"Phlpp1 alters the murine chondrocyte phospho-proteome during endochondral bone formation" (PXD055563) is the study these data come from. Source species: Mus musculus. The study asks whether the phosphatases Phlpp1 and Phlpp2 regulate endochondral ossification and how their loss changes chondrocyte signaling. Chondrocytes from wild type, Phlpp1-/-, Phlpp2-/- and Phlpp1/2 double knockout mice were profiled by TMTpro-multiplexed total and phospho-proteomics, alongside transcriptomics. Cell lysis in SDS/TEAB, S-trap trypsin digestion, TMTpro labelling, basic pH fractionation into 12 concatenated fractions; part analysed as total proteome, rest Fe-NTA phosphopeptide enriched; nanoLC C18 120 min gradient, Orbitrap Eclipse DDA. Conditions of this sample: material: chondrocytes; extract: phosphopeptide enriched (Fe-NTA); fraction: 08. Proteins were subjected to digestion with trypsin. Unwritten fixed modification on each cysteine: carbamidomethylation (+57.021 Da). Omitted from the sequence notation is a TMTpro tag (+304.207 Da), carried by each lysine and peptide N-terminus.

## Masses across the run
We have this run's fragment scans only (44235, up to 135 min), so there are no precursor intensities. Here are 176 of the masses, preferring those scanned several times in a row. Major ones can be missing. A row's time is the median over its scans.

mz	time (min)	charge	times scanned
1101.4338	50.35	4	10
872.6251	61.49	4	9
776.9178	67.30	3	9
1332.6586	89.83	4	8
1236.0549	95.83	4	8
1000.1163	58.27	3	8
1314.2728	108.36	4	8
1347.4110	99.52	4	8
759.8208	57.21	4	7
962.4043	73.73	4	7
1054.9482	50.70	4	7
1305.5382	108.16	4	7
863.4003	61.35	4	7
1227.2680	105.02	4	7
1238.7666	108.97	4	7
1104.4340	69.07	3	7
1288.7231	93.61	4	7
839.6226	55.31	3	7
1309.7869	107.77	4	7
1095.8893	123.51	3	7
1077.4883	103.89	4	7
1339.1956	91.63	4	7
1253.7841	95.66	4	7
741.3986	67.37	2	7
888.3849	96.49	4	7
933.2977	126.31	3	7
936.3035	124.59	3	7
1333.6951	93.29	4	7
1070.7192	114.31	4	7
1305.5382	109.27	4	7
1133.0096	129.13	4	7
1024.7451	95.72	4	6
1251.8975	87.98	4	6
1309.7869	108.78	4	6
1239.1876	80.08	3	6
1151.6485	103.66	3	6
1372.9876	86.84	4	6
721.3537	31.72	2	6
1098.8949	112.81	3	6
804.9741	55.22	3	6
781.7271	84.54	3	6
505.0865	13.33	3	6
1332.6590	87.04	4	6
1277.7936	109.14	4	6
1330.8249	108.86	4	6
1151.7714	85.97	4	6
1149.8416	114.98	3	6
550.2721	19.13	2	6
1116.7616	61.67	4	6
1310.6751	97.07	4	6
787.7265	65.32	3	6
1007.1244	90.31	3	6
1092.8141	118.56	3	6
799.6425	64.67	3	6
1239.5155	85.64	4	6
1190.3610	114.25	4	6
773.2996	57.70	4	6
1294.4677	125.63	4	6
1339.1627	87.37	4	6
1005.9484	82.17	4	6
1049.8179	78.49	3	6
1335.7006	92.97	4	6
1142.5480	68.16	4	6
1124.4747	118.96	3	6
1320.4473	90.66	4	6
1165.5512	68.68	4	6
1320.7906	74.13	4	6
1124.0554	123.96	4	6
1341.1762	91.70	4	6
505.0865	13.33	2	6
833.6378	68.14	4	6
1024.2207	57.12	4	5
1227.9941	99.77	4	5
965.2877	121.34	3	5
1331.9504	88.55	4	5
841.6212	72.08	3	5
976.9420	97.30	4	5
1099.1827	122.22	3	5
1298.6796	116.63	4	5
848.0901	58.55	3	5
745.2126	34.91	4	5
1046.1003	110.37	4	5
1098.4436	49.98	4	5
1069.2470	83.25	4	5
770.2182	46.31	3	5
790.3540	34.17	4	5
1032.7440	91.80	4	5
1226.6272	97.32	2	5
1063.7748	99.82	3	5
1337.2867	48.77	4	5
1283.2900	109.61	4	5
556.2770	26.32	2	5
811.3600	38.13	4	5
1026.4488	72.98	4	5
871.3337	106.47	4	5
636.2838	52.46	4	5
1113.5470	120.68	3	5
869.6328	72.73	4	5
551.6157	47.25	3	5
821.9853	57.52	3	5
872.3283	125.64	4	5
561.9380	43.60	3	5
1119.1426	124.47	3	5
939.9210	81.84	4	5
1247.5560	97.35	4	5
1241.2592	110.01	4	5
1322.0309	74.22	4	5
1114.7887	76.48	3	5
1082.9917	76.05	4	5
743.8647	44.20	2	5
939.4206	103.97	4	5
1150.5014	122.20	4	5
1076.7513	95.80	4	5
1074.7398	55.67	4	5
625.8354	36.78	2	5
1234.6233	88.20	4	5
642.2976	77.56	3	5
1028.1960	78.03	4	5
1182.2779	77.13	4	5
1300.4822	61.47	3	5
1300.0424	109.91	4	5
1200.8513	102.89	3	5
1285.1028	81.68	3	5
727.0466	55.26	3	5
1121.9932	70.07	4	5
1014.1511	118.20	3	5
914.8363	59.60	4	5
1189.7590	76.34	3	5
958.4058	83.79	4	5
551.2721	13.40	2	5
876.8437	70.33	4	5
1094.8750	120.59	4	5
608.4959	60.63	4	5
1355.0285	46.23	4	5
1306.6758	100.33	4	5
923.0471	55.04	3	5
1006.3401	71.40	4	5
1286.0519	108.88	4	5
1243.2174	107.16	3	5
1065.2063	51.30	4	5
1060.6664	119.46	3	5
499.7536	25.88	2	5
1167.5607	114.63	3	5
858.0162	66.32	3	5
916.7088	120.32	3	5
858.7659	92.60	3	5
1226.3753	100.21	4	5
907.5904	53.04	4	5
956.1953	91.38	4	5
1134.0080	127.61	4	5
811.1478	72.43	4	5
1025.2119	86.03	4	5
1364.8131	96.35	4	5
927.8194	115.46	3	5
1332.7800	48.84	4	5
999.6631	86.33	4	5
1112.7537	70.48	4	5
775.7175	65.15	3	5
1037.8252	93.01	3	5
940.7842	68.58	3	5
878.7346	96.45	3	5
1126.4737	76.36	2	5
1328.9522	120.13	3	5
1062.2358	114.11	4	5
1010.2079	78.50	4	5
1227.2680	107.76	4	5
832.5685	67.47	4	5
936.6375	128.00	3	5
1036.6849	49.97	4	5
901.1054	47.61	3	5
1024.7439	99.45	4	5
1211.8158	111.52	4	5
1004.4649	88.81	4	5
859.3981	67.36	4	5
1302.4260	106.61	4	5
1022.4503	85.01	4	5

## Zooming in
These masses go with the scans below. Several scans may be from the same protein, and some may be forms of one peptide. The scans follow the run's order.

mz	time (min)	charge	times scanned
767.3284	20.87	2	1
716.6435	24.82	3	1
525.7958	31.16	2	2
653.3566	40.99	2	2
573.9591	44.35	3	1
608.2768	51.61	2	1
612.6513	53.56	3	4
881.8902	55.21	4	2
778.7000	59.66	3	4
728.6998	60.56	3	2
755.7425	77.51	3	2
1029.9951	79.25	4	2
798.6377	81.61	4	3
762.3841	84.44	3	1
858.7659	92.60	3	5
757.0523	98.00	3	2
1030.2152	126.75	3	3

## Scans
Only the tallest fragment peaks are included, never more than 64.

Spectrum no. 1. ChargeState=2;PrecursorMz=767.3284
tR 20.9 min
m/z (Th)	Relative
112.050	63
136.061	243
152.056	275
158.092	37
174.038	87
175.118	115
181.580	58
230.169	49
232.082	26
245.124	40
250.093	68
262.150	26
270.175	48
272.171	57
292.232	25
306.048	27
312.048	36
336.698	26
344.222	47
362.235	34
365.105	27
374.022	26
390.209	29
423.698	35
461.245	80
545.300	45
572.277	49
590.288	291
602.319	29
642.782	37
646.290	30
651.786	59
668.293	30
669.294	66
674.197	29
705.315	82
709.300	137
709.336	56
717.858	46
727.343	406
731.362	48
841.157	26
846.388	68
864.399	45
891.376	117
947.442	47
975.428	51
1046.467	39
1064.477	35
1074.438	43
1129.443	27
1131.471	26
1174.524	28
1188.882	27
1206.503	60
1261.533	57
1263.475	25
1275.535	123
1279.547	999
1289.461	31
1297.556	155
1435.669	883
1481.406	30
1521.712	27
Peptide matches:
1) GGGS[+79.9663]GEDEAQSR - high, 99%
Fragment ions:
158.092: y1-NH3
175.118: y1
245.124: y2-NH3
262.150: y2
362.235: b1
390.209: y3
461.245: y4
545.300: b4-H3PO4
572.277: y5-H2O
590.288: y5
602.319: b5-H3PO4
705.315: y6
731.362: b6-H3PO4
846.388: b7-H3PO4
891.376: y8
975.428: b8-H3PO4
1046.467: b9-H3PO4
1074.438: y11-H3PO4
1174.524: b10-H3PO4

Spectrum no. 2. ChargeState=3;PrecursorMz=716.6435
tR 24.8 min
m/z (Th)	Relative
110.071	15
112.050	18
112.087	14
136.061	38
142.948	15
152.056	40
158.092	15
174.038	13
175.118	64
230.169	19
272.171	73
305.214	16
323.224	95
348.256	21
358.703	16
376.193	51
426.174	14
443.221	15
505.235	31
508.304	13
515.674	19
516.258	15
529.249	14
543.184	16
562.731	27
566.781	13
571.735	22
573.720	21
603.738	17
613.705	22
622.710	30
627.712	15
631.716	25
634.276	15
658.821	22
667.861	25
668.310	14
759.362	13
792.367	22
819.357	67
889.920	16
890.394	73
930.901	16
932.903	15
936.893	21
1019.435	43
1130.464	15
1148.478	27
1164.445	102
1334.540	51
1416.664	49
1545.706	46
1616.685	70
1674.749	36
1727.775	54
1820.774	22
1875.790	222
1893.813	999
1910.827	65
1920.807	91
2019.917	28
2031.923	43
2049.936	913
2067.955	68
Peptide matches:
1) EGS[+79.9663]RGEEEAGQEEGGSR - high, 99%
Fragment ions:
112.087: imm R-NH3
158.092: y1-NH3
175.118: y1
305.214: intact tag
358.703: b4-H3PO4^2
376.193: y4
505.235: y5
516.258: b7-H3PO4^2
634.276: y6
819.357: y8
890.394: y9
1019.435: y10
1130.464: y11-H2O
1148.478: y11
1334.540: y13
1416.664: b11-H3PO4
1545.706: b12-H3PO4
1616.685: y16-H3PO4
1674.749: b13-H3PO4

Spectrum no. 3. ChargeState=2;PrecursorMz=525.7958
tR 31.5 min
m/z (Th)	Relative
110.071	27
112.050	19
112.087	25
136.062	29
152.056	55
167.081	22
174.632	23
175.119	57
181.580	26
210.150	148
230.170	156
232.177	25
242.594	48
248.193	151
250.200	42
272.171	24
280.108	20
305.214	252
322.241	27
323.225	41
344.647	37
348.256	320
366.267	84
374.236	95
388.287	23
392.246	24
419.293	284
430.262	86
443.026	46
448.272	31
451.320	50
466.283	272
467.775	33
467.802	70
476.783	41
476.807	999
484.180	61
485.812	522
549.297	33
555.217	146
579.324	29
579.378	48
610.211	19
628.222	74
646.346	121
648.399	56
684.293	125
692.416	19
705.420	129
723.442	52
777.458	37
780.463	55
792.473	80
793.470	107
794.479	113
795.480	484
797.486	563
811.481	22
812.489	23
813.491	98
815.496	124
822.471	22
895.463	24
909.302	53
Peptide matches: no reliable match

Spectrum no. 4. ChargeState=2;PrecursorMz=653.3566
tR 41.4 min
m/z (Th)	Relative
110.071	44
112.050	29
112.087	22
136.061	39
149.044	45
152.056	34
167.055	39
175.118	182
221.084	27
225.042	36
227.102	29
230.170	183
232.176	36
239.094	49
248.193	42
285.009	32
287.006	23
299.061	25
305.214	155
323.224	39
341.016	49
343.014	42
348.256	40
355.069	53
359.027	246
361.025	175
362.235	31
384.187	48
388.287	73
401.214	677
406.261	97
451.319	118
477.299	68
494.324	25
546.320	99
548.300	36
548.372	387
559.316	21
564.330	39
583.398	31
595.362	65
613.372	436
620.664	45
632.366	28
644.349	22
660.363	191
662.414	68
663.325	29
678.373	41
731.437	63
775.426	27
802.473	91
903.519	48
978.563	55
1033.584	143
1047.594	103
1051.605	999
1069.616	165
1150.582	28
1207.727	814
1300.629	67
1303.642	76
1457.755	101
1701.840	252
Peptide matches: no reliable match

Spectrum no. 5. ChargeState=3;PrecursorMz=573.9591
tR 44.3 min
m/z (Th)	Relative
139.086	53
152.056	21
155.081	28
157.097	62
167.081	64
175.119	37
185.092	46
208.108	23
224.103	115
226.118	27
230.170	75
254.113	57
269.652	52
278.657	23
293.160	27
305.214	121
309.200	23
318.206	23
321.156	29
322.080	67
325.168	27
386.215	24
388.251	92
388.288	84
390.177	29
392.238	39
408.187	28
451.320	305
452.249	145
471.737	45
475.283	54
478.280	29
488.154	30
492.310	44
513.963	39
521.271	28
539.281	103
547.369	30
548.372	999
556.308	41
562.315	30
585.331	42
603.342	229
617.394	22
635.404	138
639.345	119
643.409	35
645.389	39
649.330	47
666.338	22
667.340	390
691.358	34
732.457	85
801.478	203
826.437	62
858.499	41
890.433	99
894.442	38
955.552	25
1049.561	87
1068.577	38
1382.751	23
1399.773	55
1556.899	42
Peptide matches:
1) M[+15.9949]SQPGS[+79.9663]PSPK - high, 99%
Fragment ions:
155.081: int(PG)
157.097: int(PS-CO)
167.081: int(PS-H2O)
185.092: int(PS)
226.118: int(QP)
305.214: intact tag
309.200: y3-H2O^2
318.206: y3^2
322.080: int(PGS[+79.9663])
451.320: y1
452.249: b1
475.283: b2-CH4SO
478.280: y7-H3PO4^2
521.271: b2-H2O
539.281: b2
548.372: y2
603.342: b3-CH4SO
617.394: y3-H2O
635.404: y3
639.345: a3
649.330: b3-H2O
667.340: b3
732.457: y4
801.478: y5-H3PO4
858.499: y6-H3PO4
890.433: b6-H3PO4
955.552: y7-H3PO4

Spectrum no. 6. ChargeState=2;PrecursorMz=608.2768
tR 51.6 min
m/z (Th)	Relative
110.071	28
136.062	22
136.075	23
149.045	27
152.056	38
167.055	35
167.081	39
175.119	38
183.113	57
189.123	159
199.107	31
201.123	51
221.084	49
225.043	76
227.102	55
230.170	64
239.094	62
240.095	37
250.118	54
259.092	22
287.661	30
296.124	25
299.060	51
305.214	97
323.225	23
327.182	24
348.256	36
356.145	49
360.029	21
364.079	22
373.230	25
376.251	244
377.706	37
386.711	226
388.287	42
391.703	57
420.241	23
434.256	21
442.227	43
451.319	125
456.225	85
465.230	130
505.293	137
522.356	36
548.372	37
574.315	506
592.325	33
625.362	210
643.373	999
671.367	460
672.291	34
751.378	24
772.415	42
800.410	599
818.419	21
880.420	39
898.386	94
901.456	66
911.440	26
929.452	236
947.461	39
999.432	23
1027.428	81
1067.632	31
Peptide matches:
1) AES[+79.9663]PEEVA - high, 99%
Fragment ions:
189.123: y2
199.107: int(PE-CO)
227.102: int(PE)
259.092: int(EE)
305.214: intact tag
348.256: a1
356.145: int(PEE)
376.251: b1
505.293: b2
574.315: b3-H3PO4
671.367: b4-H3PO4
672.291: b3
800.410: b5-H3PO4
898.386: b5
929.452: b6-H3PO4
999.432: a6
1027.428: b6

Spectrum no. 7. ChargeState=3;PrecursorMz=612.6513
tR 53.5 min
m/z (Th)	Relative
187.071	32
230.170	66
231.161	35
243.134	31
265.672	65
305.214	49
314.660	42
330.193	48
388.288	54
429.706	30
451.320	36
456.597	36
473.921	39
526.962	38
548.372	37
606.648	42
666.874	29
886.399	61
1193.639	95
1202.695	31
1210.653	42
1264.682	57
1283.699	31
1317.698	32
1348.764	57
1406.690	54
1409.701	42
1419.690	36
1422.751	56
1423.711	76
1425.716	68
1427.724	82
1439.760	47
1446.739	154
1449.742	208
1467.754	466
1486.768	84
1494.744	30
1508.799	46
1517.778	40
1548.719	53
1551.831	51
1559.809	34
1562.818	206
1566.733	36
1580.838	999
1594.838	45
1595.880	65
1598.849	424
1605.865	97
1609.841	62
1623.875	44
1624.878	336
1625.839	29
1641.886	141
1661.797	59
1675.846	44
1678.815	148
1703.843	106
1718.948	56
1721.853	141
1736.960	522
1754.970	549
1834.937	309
Peptide matches:
1) RS[+79.9663]EEKEAGEI - fairly high, 90%
Fragment ions:
231.161: b1^2
243.134: y2-H2O
265.672: b2-H3PO4^2
305.214: intact tag
314.660: b2^2
330.193: b3-H3PO4^2
606.648: p-H2O^3
886.399: b4

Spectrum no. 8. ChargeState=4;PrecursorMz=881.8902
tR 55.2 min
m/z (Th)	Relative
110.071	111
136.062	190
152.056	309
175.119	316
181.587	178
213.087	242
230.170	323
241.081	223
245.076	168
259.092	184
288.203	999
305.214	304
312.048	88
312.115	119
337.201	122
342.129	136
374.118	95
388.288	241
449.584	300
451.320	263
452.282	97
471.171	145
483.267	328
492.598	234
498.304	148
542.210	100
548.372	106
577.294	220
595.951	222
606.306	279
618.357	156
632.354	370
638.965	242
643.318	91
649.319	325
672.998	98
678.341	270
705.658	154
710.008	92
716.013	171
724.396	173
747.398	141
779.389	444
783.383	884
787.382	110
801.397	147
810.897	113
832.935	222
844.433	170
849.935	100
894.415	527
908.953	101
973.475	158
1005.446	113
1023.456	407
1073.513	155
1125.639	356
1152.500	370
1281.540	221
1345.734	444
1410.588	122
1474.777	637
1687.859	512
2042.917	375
Peptide matches:
1) KEEMHT[+79.9663]EPDEEAEEEEDTTSSDIR - high, 99%
Fragment ions:
110.071: imm H
175.119: y1
213.087: int(PD)
241.081: int(EE-H2O)
245.076: int(DE)
259.092: int(EE)
288.203: y2
305.214: intact tag
342.129: int(EPD)
374.118: int(DEE)
471.171: int(EPDE)
498.304: b3^2
542.210: int(PDEEA)
577.294: y5
595.951: b9^3
632.354: b5^2
638.965: b10^3
678.341: y6
705.658: b12^3
779.389: y7
787.382: b7^2
844.433: b9-H3PO4^2
894.415: y8
908.953: b10-H3PO4^2
973.475: b11-H3PO4^2
1005.446: y9-H2O
1023.456: y9
1073.513: b13-H3PO4^2
1152.500: y10
1281.540: y11
1410.588: y12
1687.859: b9-H3PO4

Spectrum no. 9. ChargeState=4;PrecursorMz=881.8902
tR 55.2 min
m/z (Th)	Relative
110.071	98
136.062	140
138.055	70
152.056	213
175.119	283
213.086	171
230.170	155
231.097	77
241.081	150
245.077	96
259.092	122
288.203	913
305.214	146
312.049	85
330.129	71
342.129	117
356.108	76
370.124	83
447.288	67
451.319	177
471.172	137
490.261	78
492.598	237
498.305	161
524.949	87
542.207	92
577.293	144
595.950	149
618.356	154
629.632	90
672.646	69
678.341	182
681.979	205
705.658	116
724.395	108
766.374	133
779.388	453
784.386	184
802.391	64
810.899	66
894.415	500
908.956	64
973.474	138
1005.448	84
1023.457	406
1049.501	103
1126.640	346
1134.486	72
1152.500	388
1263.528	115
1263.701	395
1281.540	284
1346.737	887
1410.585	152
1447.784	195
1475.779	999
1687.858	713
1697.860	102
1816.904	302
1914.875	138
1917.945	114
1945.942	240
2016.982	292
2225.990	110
Same precursor as scan 8 and at about the same time. Recurring here: scan 8's y5, y6, y7, y8, y9, y10, y11 and y12.
Peptide matches:
1) KEEMHT[+79.9663]EPDEEAEEEEDTTSSDIR - high, 99%
Fragment ions:
110.071: imm H
175.119: y1
213.086: int(PD)
231.097: int(EE-CO)
241.081: int(EE-H2O)
245.077: int(DE)
259.092: int(EE)
288.203: y2
305.214: intact tag
330.129: int(EEA)
342.129: int(EPD)
471.172: int(EPDE)
490.261: y4
498.305: b3^2
542.207: int(PDEEA)
577.293: y5
595.950: b9^3
678.341: y6
681.979: b11^3
705.658: b12^3
779.388: y7
894.415: y8
908.956: b10-H3PO4^2
973.474: b11-H3PO4^2
1005.448: y9-H2O
1023.457: y9
1126.640: b4
1134.486: y10-H2O
1152.500: y10
1263.528: y11-H2O
1263.701: b5
1281.540: y11
1346.737: b6-H3PO4
1410.585: y12
1475.779: b7-H3PO4
1687.858: b9-H3PO4
1816.904: b10-H3PO4
1914.875: b10
1945.942: b11-H3PO4
2016.982: b12-H3PO4
2225.990: b13-H2O

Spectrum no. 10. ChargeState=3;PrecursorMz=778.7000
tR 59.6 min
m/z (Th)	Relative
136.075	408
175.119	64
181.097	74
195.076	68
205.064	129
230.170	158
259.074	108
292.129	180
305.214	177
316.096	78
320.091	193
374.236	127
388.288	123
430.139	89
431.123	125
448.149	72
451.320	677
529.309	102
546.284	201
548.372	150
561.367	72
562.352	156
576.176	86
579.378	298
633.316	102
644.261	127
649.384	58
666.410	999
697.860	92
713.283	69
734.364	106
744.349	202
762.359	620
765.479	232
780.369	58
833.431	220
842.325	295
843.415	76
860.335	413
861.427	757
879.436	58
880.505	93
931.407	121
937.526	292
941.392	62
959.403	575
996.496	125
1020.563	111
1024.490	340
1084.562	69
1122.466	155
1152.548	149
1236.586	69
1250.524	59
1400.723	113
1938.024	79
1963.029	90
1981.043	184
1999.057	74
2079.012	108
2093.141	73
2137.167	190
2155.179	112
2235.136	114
Peptide matches:
1) S[+79.9663]GDSEVYQM[+15.9949]GDVSQK - high, 99%
Fragment ions:
136.075: imm Y
205.064: int(M[+15.9949]G)
292.129: int(YQ)
305.214: intact tag
320.091: int(M[+15.9949]GD)
374.236: y4-H2O^2
448.149: int(QM[+15.9949]GD)
451.320: y1
546.284: b3-H3PO4
561.367: y2-H2O
562.352: y2-NH3
579.378: y2
633.316: b4-H3PO4
644.261: b3
649.384: y3-NH3
666.410: y3
713.283: b4-H2O
762.359: b5-H3PO4
765.479: y4
842.325: b5-H2O
860.335: b5
861.427: b6-H3PO4
880.505: y5
931.407: a6
937.526: y6
941.392: b6-H2O
959.403: b6
1020.563: y7-CH4SO
1024.490: b7-H3PO4
1084.562: y7
1122.466: b7
1152.548: b8-H3PO4
1250.524: b8

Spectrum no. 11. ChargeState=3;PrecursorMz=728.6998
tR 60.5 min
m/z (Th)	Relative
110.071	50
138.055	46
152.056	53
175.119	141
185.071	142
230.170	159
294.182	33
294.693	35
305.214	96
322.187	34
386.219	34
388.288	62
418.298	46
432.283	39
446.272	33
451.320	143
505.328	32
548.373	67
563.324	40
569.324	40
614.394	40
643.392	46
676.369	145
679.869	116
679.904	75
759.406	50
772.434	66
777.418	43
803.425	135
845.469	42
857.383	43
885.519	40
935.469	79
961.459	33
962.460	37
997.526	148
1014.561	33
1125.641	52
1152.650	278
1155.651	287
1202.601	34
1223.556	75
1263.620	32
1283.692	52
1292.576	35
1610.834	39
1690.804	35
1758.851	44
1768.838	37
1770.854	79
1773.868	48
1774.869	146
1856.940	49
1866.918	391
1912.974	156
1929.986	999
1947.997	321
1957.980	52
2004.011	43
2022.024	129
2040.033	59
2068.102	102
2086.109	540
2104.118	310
Peptide matches:
1) GKS[+79.9663]SSDMPETITSR - fairly high, 90%
Fragment ions:
175.119: y1
305.214: intact tag
432.283: b3-H3PO4^2
803.425: y7
1152.650: b6-H3PO4
1223.556: y11
1283.692: b7-H3PO4
1292.576: y12-H3PO4
1610.834: b10-H3PO4
1690.804: b10-H2O

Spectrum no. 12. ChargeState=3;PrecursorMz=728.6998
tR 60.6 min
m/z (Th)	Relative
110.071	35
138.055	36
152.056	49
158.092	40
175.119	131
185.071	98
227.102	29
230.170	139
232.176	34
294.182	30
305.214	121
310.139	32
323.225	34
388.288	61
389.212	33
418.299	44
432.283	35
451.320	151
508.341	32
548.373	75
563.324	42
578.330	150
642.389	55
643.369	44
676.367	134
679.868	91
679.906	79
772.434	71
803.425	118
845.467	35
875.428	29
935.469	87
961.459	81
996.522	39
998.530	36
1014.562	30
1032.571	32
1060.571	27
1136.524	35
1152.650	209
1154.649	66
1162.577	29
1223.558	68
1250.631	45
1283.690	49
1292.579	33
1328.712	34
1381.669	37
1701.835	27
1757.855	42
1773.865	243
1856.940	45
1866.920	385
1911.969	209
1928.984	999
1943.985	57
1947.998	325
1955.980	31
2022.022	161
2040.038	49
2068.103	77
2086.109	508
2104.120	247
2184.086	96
The same precursor as scan 11 and at about the same time. Shared peaks include that scan's y1, y7 and y11.
Peptide matches:
1) GKS[+79.9663]SSDMPETITSR - fairly high, 90%
Fragment ions:
158.092: y1-NH3
175.119: y1
305.214: intact tag
432.283: b3-H3PO4^2
803.425: y7
1136.524: y10
1152.650: b6-H3PO4
1223.558: y11
1250.631: b6
1283.690: b7-H3PO4
1292.579: y12-H3PO4
1381.669: b7
2184.086: p

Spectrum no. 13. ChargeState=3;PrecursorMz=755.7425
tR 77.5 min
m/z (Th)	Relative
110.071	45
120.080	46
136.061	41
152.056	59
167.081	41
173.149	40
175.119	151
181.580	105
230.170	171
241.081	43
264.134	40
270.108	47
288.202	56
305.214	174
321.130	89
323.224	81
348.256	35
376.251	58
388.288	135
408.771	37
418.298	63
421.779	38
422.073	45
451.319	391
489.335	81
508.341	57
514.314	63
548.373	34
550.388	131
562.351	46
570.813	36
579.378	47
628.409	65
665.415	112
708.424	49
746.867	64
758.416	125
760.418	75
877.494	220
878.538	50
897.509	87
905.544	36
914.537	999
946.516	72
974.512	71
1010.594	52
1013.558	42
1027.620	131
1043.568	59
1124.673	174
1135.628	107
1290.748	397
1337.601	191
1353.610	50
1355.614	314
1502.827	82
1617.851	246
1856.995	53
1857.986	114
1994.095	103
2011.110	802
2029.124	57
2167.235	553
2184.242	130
Peptide matches:
1) ALRPGDLPPS[+79.9663]PDDVK - high, 99%
Fragment ions:
270.108: int(PGD)
305.214: intact tag
323.224: b3^2
348.256: a1
376.251: b1
451.319: y1
489.335: b2
514.314: b7^2
550.388: y2
570.813: y8-H3PO4^2
628.409: b3-NH3
665.415: y3
877.494: y5
897.509: b6-NH3
914.537: b6
946.516: y6-H3PO4
1010.594: b7-NH3
1027.620: b7
1043.568: y7-H3PO4
1124.673: b8
1290.748: b10-H3PO4
1502.827: b12-H3PO4
1617.851: b13-H3PO4

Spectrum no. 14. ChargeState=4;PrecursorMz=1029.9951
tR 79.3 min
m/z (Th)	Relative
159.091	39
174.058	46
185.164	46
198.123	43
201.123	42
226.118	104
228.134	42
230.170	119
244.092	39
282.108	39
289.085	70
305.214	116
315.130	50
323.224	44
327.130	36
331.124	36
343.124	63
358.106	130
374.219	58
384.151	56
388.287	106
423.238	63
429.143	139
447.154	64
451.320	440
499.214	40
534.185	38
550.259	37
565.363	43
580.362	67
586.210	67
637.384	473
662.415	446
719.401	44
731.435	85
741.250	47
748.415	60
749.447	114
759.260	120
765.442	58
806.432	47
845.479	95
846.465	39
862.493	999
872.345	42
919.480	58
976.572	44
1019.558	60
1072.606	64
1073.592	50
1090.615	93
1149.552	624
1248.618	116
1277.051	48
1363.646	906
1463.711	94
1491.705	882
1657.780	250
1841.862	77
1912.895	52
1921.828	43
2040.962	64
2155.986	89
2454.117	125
Peptide matches:
1) REESPMDVDQPS[+79.9663]PSAQDTQSIVISDGTPQGEK - fairly high, 90%
2) REESPMDVDQPSPS[+79.9663]AQDTQSIVISDGTPQGEK - very low, 5%
Fragment ions for the first candidate:
198.123: int(QP-CO)
201.123: int(SI)
226.118: int(QP)
244.092: int(DQ)
305.214: intact tag
315.130: int(AQD)
374.219: y4-H2O^2
423.238: y5-NH3^2
451.320: y1
499.214: int(PSAQD)
580.362: y2
637.384: y3
719.401: b3
748.415: y4-NH3
765.442: y4
806.432: b4
862.493: y5
1149.552: b7
1248.618: b8
1277.051: b20-NH3^2
1363.646: b9
1463.711: a10
1491.705: b10
1657.780: b12-H3PO4
1841.862: b14-H3PO4
1912.895: b15-H3PO4
1921.828: b14-H2O
2040.962: b16-H3PO4
2155.986: b17-H3PO4

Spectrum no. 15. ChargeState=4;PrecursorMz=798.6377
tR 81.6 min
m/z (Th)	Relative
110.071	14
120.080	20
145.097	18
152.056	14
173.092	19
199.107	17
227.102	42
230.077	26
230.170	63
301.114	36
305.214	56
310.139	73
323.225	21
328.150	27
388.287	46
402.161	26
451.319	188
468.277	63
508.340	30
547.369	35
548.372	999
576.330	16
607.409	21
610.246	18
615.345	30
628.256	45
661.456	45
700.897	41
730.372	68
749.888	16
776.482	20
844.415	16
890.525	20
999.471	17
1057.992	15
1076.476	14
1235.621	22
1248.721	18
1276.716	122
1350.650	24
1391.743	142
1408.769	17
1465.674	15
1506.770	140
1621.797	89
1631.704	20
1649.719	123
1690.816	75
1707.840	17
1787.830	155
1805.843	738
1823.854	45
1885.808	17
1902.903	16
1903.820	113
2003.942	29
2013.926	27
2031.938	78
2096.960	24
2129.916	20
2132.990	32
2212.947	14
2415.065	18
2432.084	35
Peptide matches:
1) YFDNKDDDS[+79.9663]DPETANDLPK - high, 99%
Fragment ions:
120.080: imm F
145.097: int(TA-CO)
173.092: int(TA)
199.107: int(PE-CO)
227.102: int(PE)
230.077: int(DN)
301.114: int(AND)
305.214: intact tag
310.139: int(PET-H2O)
328.150: int(PET)
402.161: int(TAND)
451.319: y1
468.277: b1
548.372: y2
615.345: b2
628.256: int(PETAND)
661.456: y3
730.372: b3
776.482: y4
844.415: b4
890.525: y5
1248.721: a5
1276.716: b5
1391.743: b6
1506.770: b7
1621.797: b8
1690.816: b9-H3PO4
1805.843: b10-H3PO4
1885.808: b10-H2O
1902.903: b11-H3PO4
1903.820: b10
2031.938: b12-H3PO4
2129.916: b12
2132.990: b13-H3PO4
2212.947: b13-H2O

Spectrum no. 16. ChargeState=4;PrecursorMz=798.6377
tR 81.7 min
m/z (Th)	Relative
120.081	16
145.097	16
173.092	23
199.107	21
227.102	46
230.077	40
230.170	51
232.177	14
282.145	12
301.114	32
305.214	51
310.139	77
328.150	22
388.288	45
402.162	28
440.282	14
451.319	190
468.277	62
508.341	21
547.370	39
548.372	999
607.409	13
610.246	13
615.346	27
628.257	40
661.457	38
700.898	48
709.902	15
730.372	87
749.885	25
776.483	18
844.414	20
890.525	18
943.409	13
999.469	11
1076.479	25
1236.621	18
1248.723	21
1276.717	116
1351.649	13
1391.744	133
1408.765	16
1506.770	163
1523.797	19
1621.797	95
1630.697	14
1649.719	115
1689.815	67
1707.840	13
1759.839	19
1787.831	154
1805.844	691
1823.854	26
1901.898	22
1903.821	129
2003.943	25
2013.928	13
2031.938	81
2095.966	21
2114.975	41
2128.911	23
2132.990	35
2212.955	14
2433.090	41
The same precursor as scan 15 and at about the same time. Shared peaks include that scan's b7, b8, b10, y1, y2, y3, y4 and y5.
Peptide matches:
1) YFDNKDDDS[+79.9663]DPETANDLPK - fairly high, 90%
2) YFDNKDDDSDPET[+79.9663]ANDLPK - very low, 5%
Fragment ions for the first candidate:
120.081: imm F
145.097: int(TA-CO)
173.092: int(TA)
199.107: int(PE-CO)
227.102: int(PE)
230.077: int(DN)
301.114: int(AND)
305.214: intact tag
310.139: int(PET-H2O)
328.150: int(PET)
402.162: int(TAND)
440.282: a1
451.319: y1
468.277: b1
548.372: y2
615.346: b2
628.257: int(PETAND)
661.457: y3
730.372: b3
776.483: y4
844.414: b4
890.525: y5
943.409: b10-H2O^2
1248.723: a5
1276.717: b5
1391.744: b6
1506.770: b7
1621.797: b8
1805.844: b10-H3PO4
1903.821: b10
2031.938: b12-H3PO4
2132.990: b13-H3PO4
2212.955: b13-H2O
2433.090: b16-H3PO4

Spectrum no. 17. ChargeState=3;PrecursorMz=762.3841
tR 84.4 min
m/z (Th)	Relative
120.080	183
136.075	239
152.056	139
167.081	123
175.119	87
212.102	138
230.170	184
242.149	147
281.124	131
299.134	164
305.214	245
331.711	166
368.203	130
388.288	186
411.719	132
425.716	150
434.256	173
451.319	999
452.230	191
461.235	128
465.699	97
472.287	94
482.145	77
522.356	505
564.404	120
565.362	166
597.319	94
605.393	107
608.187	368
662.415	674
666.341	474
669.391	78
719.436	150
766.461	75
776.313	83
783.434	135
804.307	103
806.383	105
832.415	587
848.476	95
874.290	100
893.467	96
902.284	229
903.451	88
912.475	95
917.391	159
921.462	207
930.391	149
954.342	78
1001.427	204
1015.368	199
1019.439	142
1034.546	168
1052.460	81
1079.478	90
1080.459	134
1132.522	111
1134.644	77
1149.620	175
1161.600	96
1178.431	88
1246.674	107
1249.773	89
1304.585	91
Peptide matches:
1) EYS[+79.9663]PSALQLENM[+15.9949]AK - high, 99%
Fragment ions:
136.075: imm Y
305.214: intact tag
434.256: b1
451.319: y1
522.356: y2
597.319: b2
605.393: y3-CH4SO
666.341: b3-H3PO4
669.391: y3
719.436: y4-CH4SO
783.434: y4
848.476: y5-CH4SO
912.475: y5
921.462: b6-H3PO4
930.391: b5-H2O
1001.427: b6-H2O
1019.439: b6
1034.546: b7-H3PO4
1132.522: b7

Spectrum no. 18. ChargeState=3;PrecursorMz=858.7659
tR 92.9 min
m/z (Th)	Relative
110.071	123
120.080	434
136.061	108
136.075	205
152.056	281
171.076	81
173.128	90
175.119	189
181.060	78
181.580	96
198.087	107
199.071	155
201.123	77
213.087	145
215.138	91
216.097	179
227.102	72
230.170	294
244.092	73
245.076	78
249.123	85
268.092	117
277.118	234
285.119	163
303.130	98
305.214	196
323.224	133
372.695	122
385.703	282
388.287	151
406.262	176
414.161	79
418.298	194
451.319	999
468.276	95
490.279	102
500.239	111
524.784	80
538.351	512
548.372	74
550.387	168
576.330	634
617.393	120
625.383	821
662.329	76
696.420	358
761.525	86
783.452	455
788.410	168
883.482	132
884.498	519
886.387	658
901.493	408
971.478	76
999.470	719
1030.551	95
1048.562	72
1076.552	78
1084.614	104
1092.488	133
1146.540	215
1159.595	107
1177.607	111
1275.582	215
Peptide matches:
1) TTS[+79.9663]PDLFESQSLTSASSK - fairly high, 85%
2) TT[+79.9663]SPDLFESQSLTSASSK - very low, 10%
Fragment ions for the first candidate:
120.080: imm F
173.128: int(SL-CO)
198.087: int(SQ-H2O)
201.123: int(SL)
213.087: int(PD)
215.138: int(LT)
216.097: int(SQ)
249.123: int(FE-CO)
277.118: int(FE)
285.119: int(SQS-H2O)
303.130: int(SQS)
305.214: intact tag
406.262: b1
451.319: y1
538.351: y2
576.330: b3-H3PO4
625.383: y3
696.420: y4
783.452: y5
788.410: y12^2
884.498: y6
886.387: b5
901.493: b6-H3PO4
971.478: a6
999.470: b6
1048.562: b7-H3PO4
1084.614: y8
1146.540: b7
1177.607: b8-H3PO4
1275.582: b8

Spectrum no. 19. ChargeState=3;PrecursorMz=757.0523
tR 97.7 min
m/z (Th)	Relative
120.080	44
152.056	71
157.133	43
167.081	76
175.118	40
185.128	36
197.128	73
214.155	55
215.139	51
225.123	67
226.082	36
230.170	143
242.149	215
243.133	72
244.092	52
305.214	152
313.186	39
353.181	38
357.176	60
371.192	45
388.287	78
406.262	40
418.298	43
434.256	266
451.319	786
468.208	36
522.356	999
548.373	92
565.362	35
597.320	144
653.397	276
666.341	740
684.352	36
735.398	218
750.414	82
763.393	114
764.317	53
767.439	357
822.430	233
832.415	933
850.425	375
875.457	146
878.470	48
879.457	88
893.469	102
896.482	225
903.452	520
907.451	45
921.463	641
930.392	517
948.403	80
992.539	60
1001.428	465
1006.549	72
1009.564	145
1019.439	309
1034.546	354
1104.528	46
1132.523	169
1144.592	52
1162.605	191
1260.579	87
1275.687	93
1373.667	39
Compared with scan 17, the neutral mass is about 16.00 Da lighter. The peaks in common include that scan's b1, b2, b6, b7, y1 and y2. Moved by the same mass: scan 17's y3 to 653.397, y4 to 767.439, y5 to 896.482.
Peptide matches:
1) EYS[+79.9663]PSALQLENMAK - high, 99%
Fragment ions:
157.133: int(AL-CO)
185.128: int(AL)
214.155: int(LQ-CO)
215.139: int(LE-CO)
225.123: int(LE-H2O)
226.082: int(EN-H2O)
242.149: int(LQ)
243.133: int(LE)
244.092: int(EN)
305.214: intact tag
313.186: int(ALQ)
353.181: int(QLE-H2O)
357.176: int(LEN)
371.192: int(QLE)
406.262: a1
434.256: b1
451.319: y1
522.356: y2
597.320: b2
653.397: y3
666.341: b3-H3PO4
750.414: y4-NH3
763.393: b4-H3PO4
764.317: b3
767.439: y4
850.425: b5-H3PO4
878.470: y5-H2O
879.457: y5-NH3
896.482: y5
921.463: b6-H3PO4
930.392: b5-H2O
948.403: b5
992.539: y6-NH3
1001.428: b6-H2O
1009.564: y6
1019.439: b6
1034.546: b7-H3PO4
1104.528: a7
1132.523: b7
1162.605: b8-H3PO4
1260.579: b8
1275.687: b9-H3PO4
1373.667: b9

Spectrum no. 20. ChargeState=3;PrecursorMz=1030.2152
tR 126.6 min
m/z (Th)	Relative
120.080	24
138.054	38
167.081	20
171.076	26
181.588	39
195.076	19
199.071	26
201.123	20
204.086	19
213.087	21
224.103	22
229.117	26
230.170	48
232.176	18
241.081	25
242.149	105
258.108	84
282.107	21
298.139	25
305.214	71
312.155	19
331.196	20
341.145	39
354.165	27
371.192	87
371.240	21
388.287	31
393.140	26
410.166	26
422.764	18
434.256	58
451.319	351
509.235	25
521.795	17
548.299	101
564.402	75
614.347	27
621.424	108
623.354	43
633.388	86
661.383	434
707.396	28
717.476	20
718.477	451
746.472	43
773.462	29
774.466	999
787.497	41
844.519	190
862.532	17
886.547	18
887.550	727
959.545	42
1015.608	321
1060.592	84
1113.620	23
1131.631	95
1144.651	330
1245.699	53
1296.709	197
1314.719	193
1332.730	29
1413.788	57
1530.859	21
Peptide matches:
1) ENLILQETSVVESLATDGS[+79.9663]PGLK - high, 99%
Fragment ions:
201.123: int(SL)
229.117: int(VE)
242.149: int(LQ)
258.108: int(QE)
305.214: intact tag
371.192: int(LQE)
422.764: y6-H3PO4^2
434.256: b1
451.319: y1
548.299: b2
564.402: y2
621.424: y3
633.388: a3
661.383: b3
718.477: y4
746.472: a4
774.466: b4
787.497: y5-H3PO4
844.519: y6-H3PO4
887.550: b5
959.545: y7-H3PO4
1015.608: b6
1060.592: y8-H3PO4
1131.631: y9-H3PO4
1144.651: b7
1245.699: b8
1314.719: b9-H2O
1332.730: b9
1413.788: b10-H2O
1530.859: b11

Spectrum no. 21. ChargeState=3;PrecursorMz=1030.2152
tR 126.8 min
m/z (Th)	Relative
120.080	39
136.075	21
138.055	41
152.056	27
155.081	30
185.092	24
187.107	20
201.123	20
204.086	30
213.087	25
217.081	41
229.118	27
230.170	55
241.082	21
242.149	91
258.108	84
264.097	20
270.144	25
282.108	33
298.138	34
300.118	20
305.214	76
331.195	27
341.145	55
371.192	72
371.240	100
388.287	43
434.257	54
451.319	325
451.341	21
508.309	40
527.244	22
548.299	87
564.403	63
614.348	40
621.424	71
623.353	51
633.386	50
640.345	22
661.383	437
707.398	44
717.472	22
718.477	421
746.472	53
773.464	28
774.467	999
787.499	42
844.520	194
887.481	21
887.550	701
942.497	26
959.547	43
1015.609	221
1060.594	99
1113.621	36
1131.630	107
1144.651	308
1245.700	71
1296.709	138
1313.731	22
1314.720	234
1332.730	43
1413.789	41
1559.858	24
The same precursor as scan 20 and at about the same time. Shared peaks include scan 20's b6, b7, b8, b9, y1, y2, y3 and y4.
Peptide matches:
1) ENLILQETSVVESLATDGS[+79.9663]PGLK - high, 99%
Fragment ions:
155.081: int(PG)
187.107: int(SV)
201.123: int(SL)
217.081: int(ES)
229.118: int(VE)
242.149: int(LQ)
258.108: int(QE)
305.214: intact tag
371.192: int(LQE)
434.257: b1
451.319: y1
548.299: b2
564.403: y2
621.424: y3
633.386: a3
661.383: b3
718.477: y4
746.472: a4
774.467: b4
787.499: y5-H3PO4
844.520: y6-H3PO4
887.550: b5
942.497: y6
959.547: y7-H3PO4
1015.609: b6
1060.594: y8-H3PO4
1131.630: y9-H3PO4
1144.651: b7
1245.700: b8
1314.720: b9-H2O
1332.730: b9
1413.789: b10-H2O
1559.858: y13-H3PO4

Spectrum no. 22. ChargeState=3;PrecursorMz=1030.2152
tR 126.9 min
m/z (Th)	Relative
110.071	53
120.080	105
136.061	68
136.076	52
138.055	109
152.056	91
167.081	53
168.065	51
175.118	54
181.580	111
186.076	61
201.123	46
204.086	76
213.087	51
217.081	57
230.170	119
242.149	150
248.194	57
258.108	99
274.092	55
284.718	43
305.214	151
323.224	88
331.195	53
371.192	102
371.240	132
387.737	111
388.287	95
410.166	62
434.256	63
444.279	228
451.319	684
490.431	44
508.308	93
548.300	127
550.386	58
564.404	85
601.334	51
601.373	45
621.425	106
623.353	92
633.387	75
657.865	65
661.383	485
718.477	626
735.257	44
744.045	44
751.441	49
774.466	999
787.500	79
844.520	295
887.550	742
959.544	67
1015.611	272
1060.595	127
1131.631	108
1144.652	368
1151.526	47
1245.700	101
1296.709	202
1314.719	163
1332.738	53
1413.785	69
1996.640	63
The same precursor as scan 20 and at about the same time. Shared peaks include that scan's b6, b7, b8, b9, y1, y2, y3 and y4.
Peptide matches:
1) ENLILQETSVVESLATDGS[+79.9663]PGLK - high, 99%
Fragment ions:
201.123: int(SL)
217.081: int(ES)
242.149: int(LQ)
258.108: int(QE)
305.214: intact tag
371.192: int(LQE)
434.256: b1
451.319: y1
548.300: b2
564.404: y2
621.425: y3
633.387: a3
661.383: b3
718.477: y4
774.466: b4
787.500: y5-H3PO4
844.520: y6-H3PO4
887.550: b5
959.544: y7-H3PO4
1015.611: b6
1060.595: y8-H3PO4
1131.631: y9-H3PO4
1144.652: b7
1245.700: b8
1314.719: b9-H2O
1332.738: b9
1413.785: b10-H2O

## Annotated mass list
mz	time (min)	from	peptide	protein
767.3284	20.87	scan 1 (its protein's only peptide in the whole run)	GGGS[+79.9663]GEDEAQSR	Golph3 (rests on one peptide)
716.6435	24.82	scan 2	EGS[+79.9663]RGEEEAGQEEGGSR	Huwe1
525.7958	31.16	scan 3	unknown	-
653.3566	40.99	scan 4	unknown	-
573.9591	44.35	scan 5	M[+15.9949]SQPGS[+79.9663]PSPK	Chd4
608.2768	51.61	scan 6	AES[+79.9663]PEEVA	Huwe1
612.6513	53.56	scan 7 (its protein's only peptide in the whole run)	RS[+79.9663]EEKEAGEI	Luc7l (rests on one peptide)
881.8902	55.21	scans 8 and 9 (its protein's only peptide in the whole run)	KEEMHT[+79.9663]EPDEEAEEEEDTTSSDIR	Kat6a (rests on one peptide)
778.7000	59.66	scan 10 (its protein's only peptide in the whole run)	S[+79.9663]GDSEVYQM[+15.9949]GDVSQK	Ssbp1 (rests on one peptide)
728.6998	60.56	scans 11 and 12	GKS[+79.9663]SSDMPETITSR	Hm13
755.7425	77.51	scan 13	ALRPGDLPPS[+79.9663]PDDVK	Trim3
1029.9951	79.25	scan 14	REESPMDVDQPS[+79.9663]PSAQDTQSIVISDGTPQGEK (site uncertain)	Huwe1
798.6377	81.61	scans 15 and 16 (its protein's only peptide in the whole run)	YFDNKDDDS[+79.9663]DPETANDLPK	Znf639 (rests on one peptide)
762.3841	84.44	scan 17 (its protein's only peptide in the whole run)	EYS[+79.9663]PSALQLENM[+15.9949]AK	Fyco1 (rests on one peptide)
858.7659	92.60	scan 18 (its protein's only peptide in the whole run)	TTS[+79.9663]PDLFESQSLTSASSK (site uncertain)	Epn2 (rests on one peptide)
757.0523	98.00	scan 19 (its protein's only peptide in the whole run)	EYS[+79.9663]PSALQLENMAK	Fyco1 (rests on one peptide)
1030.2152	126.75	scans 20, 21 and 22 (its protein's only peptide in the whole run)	ENLILQETSVVESLATDGS[+79.9663]PGLK	Smg7 (rests on one peptide)

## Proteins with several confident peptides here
- Scans 2, 6 and 14: 3 peptides of E3 ubiquitin-protein ligase HUWE1 (Huwe1, Q7TMY8). These scans cover residues 1296-1312, 1393-1400 and 3807-3838 of its 4377 residues.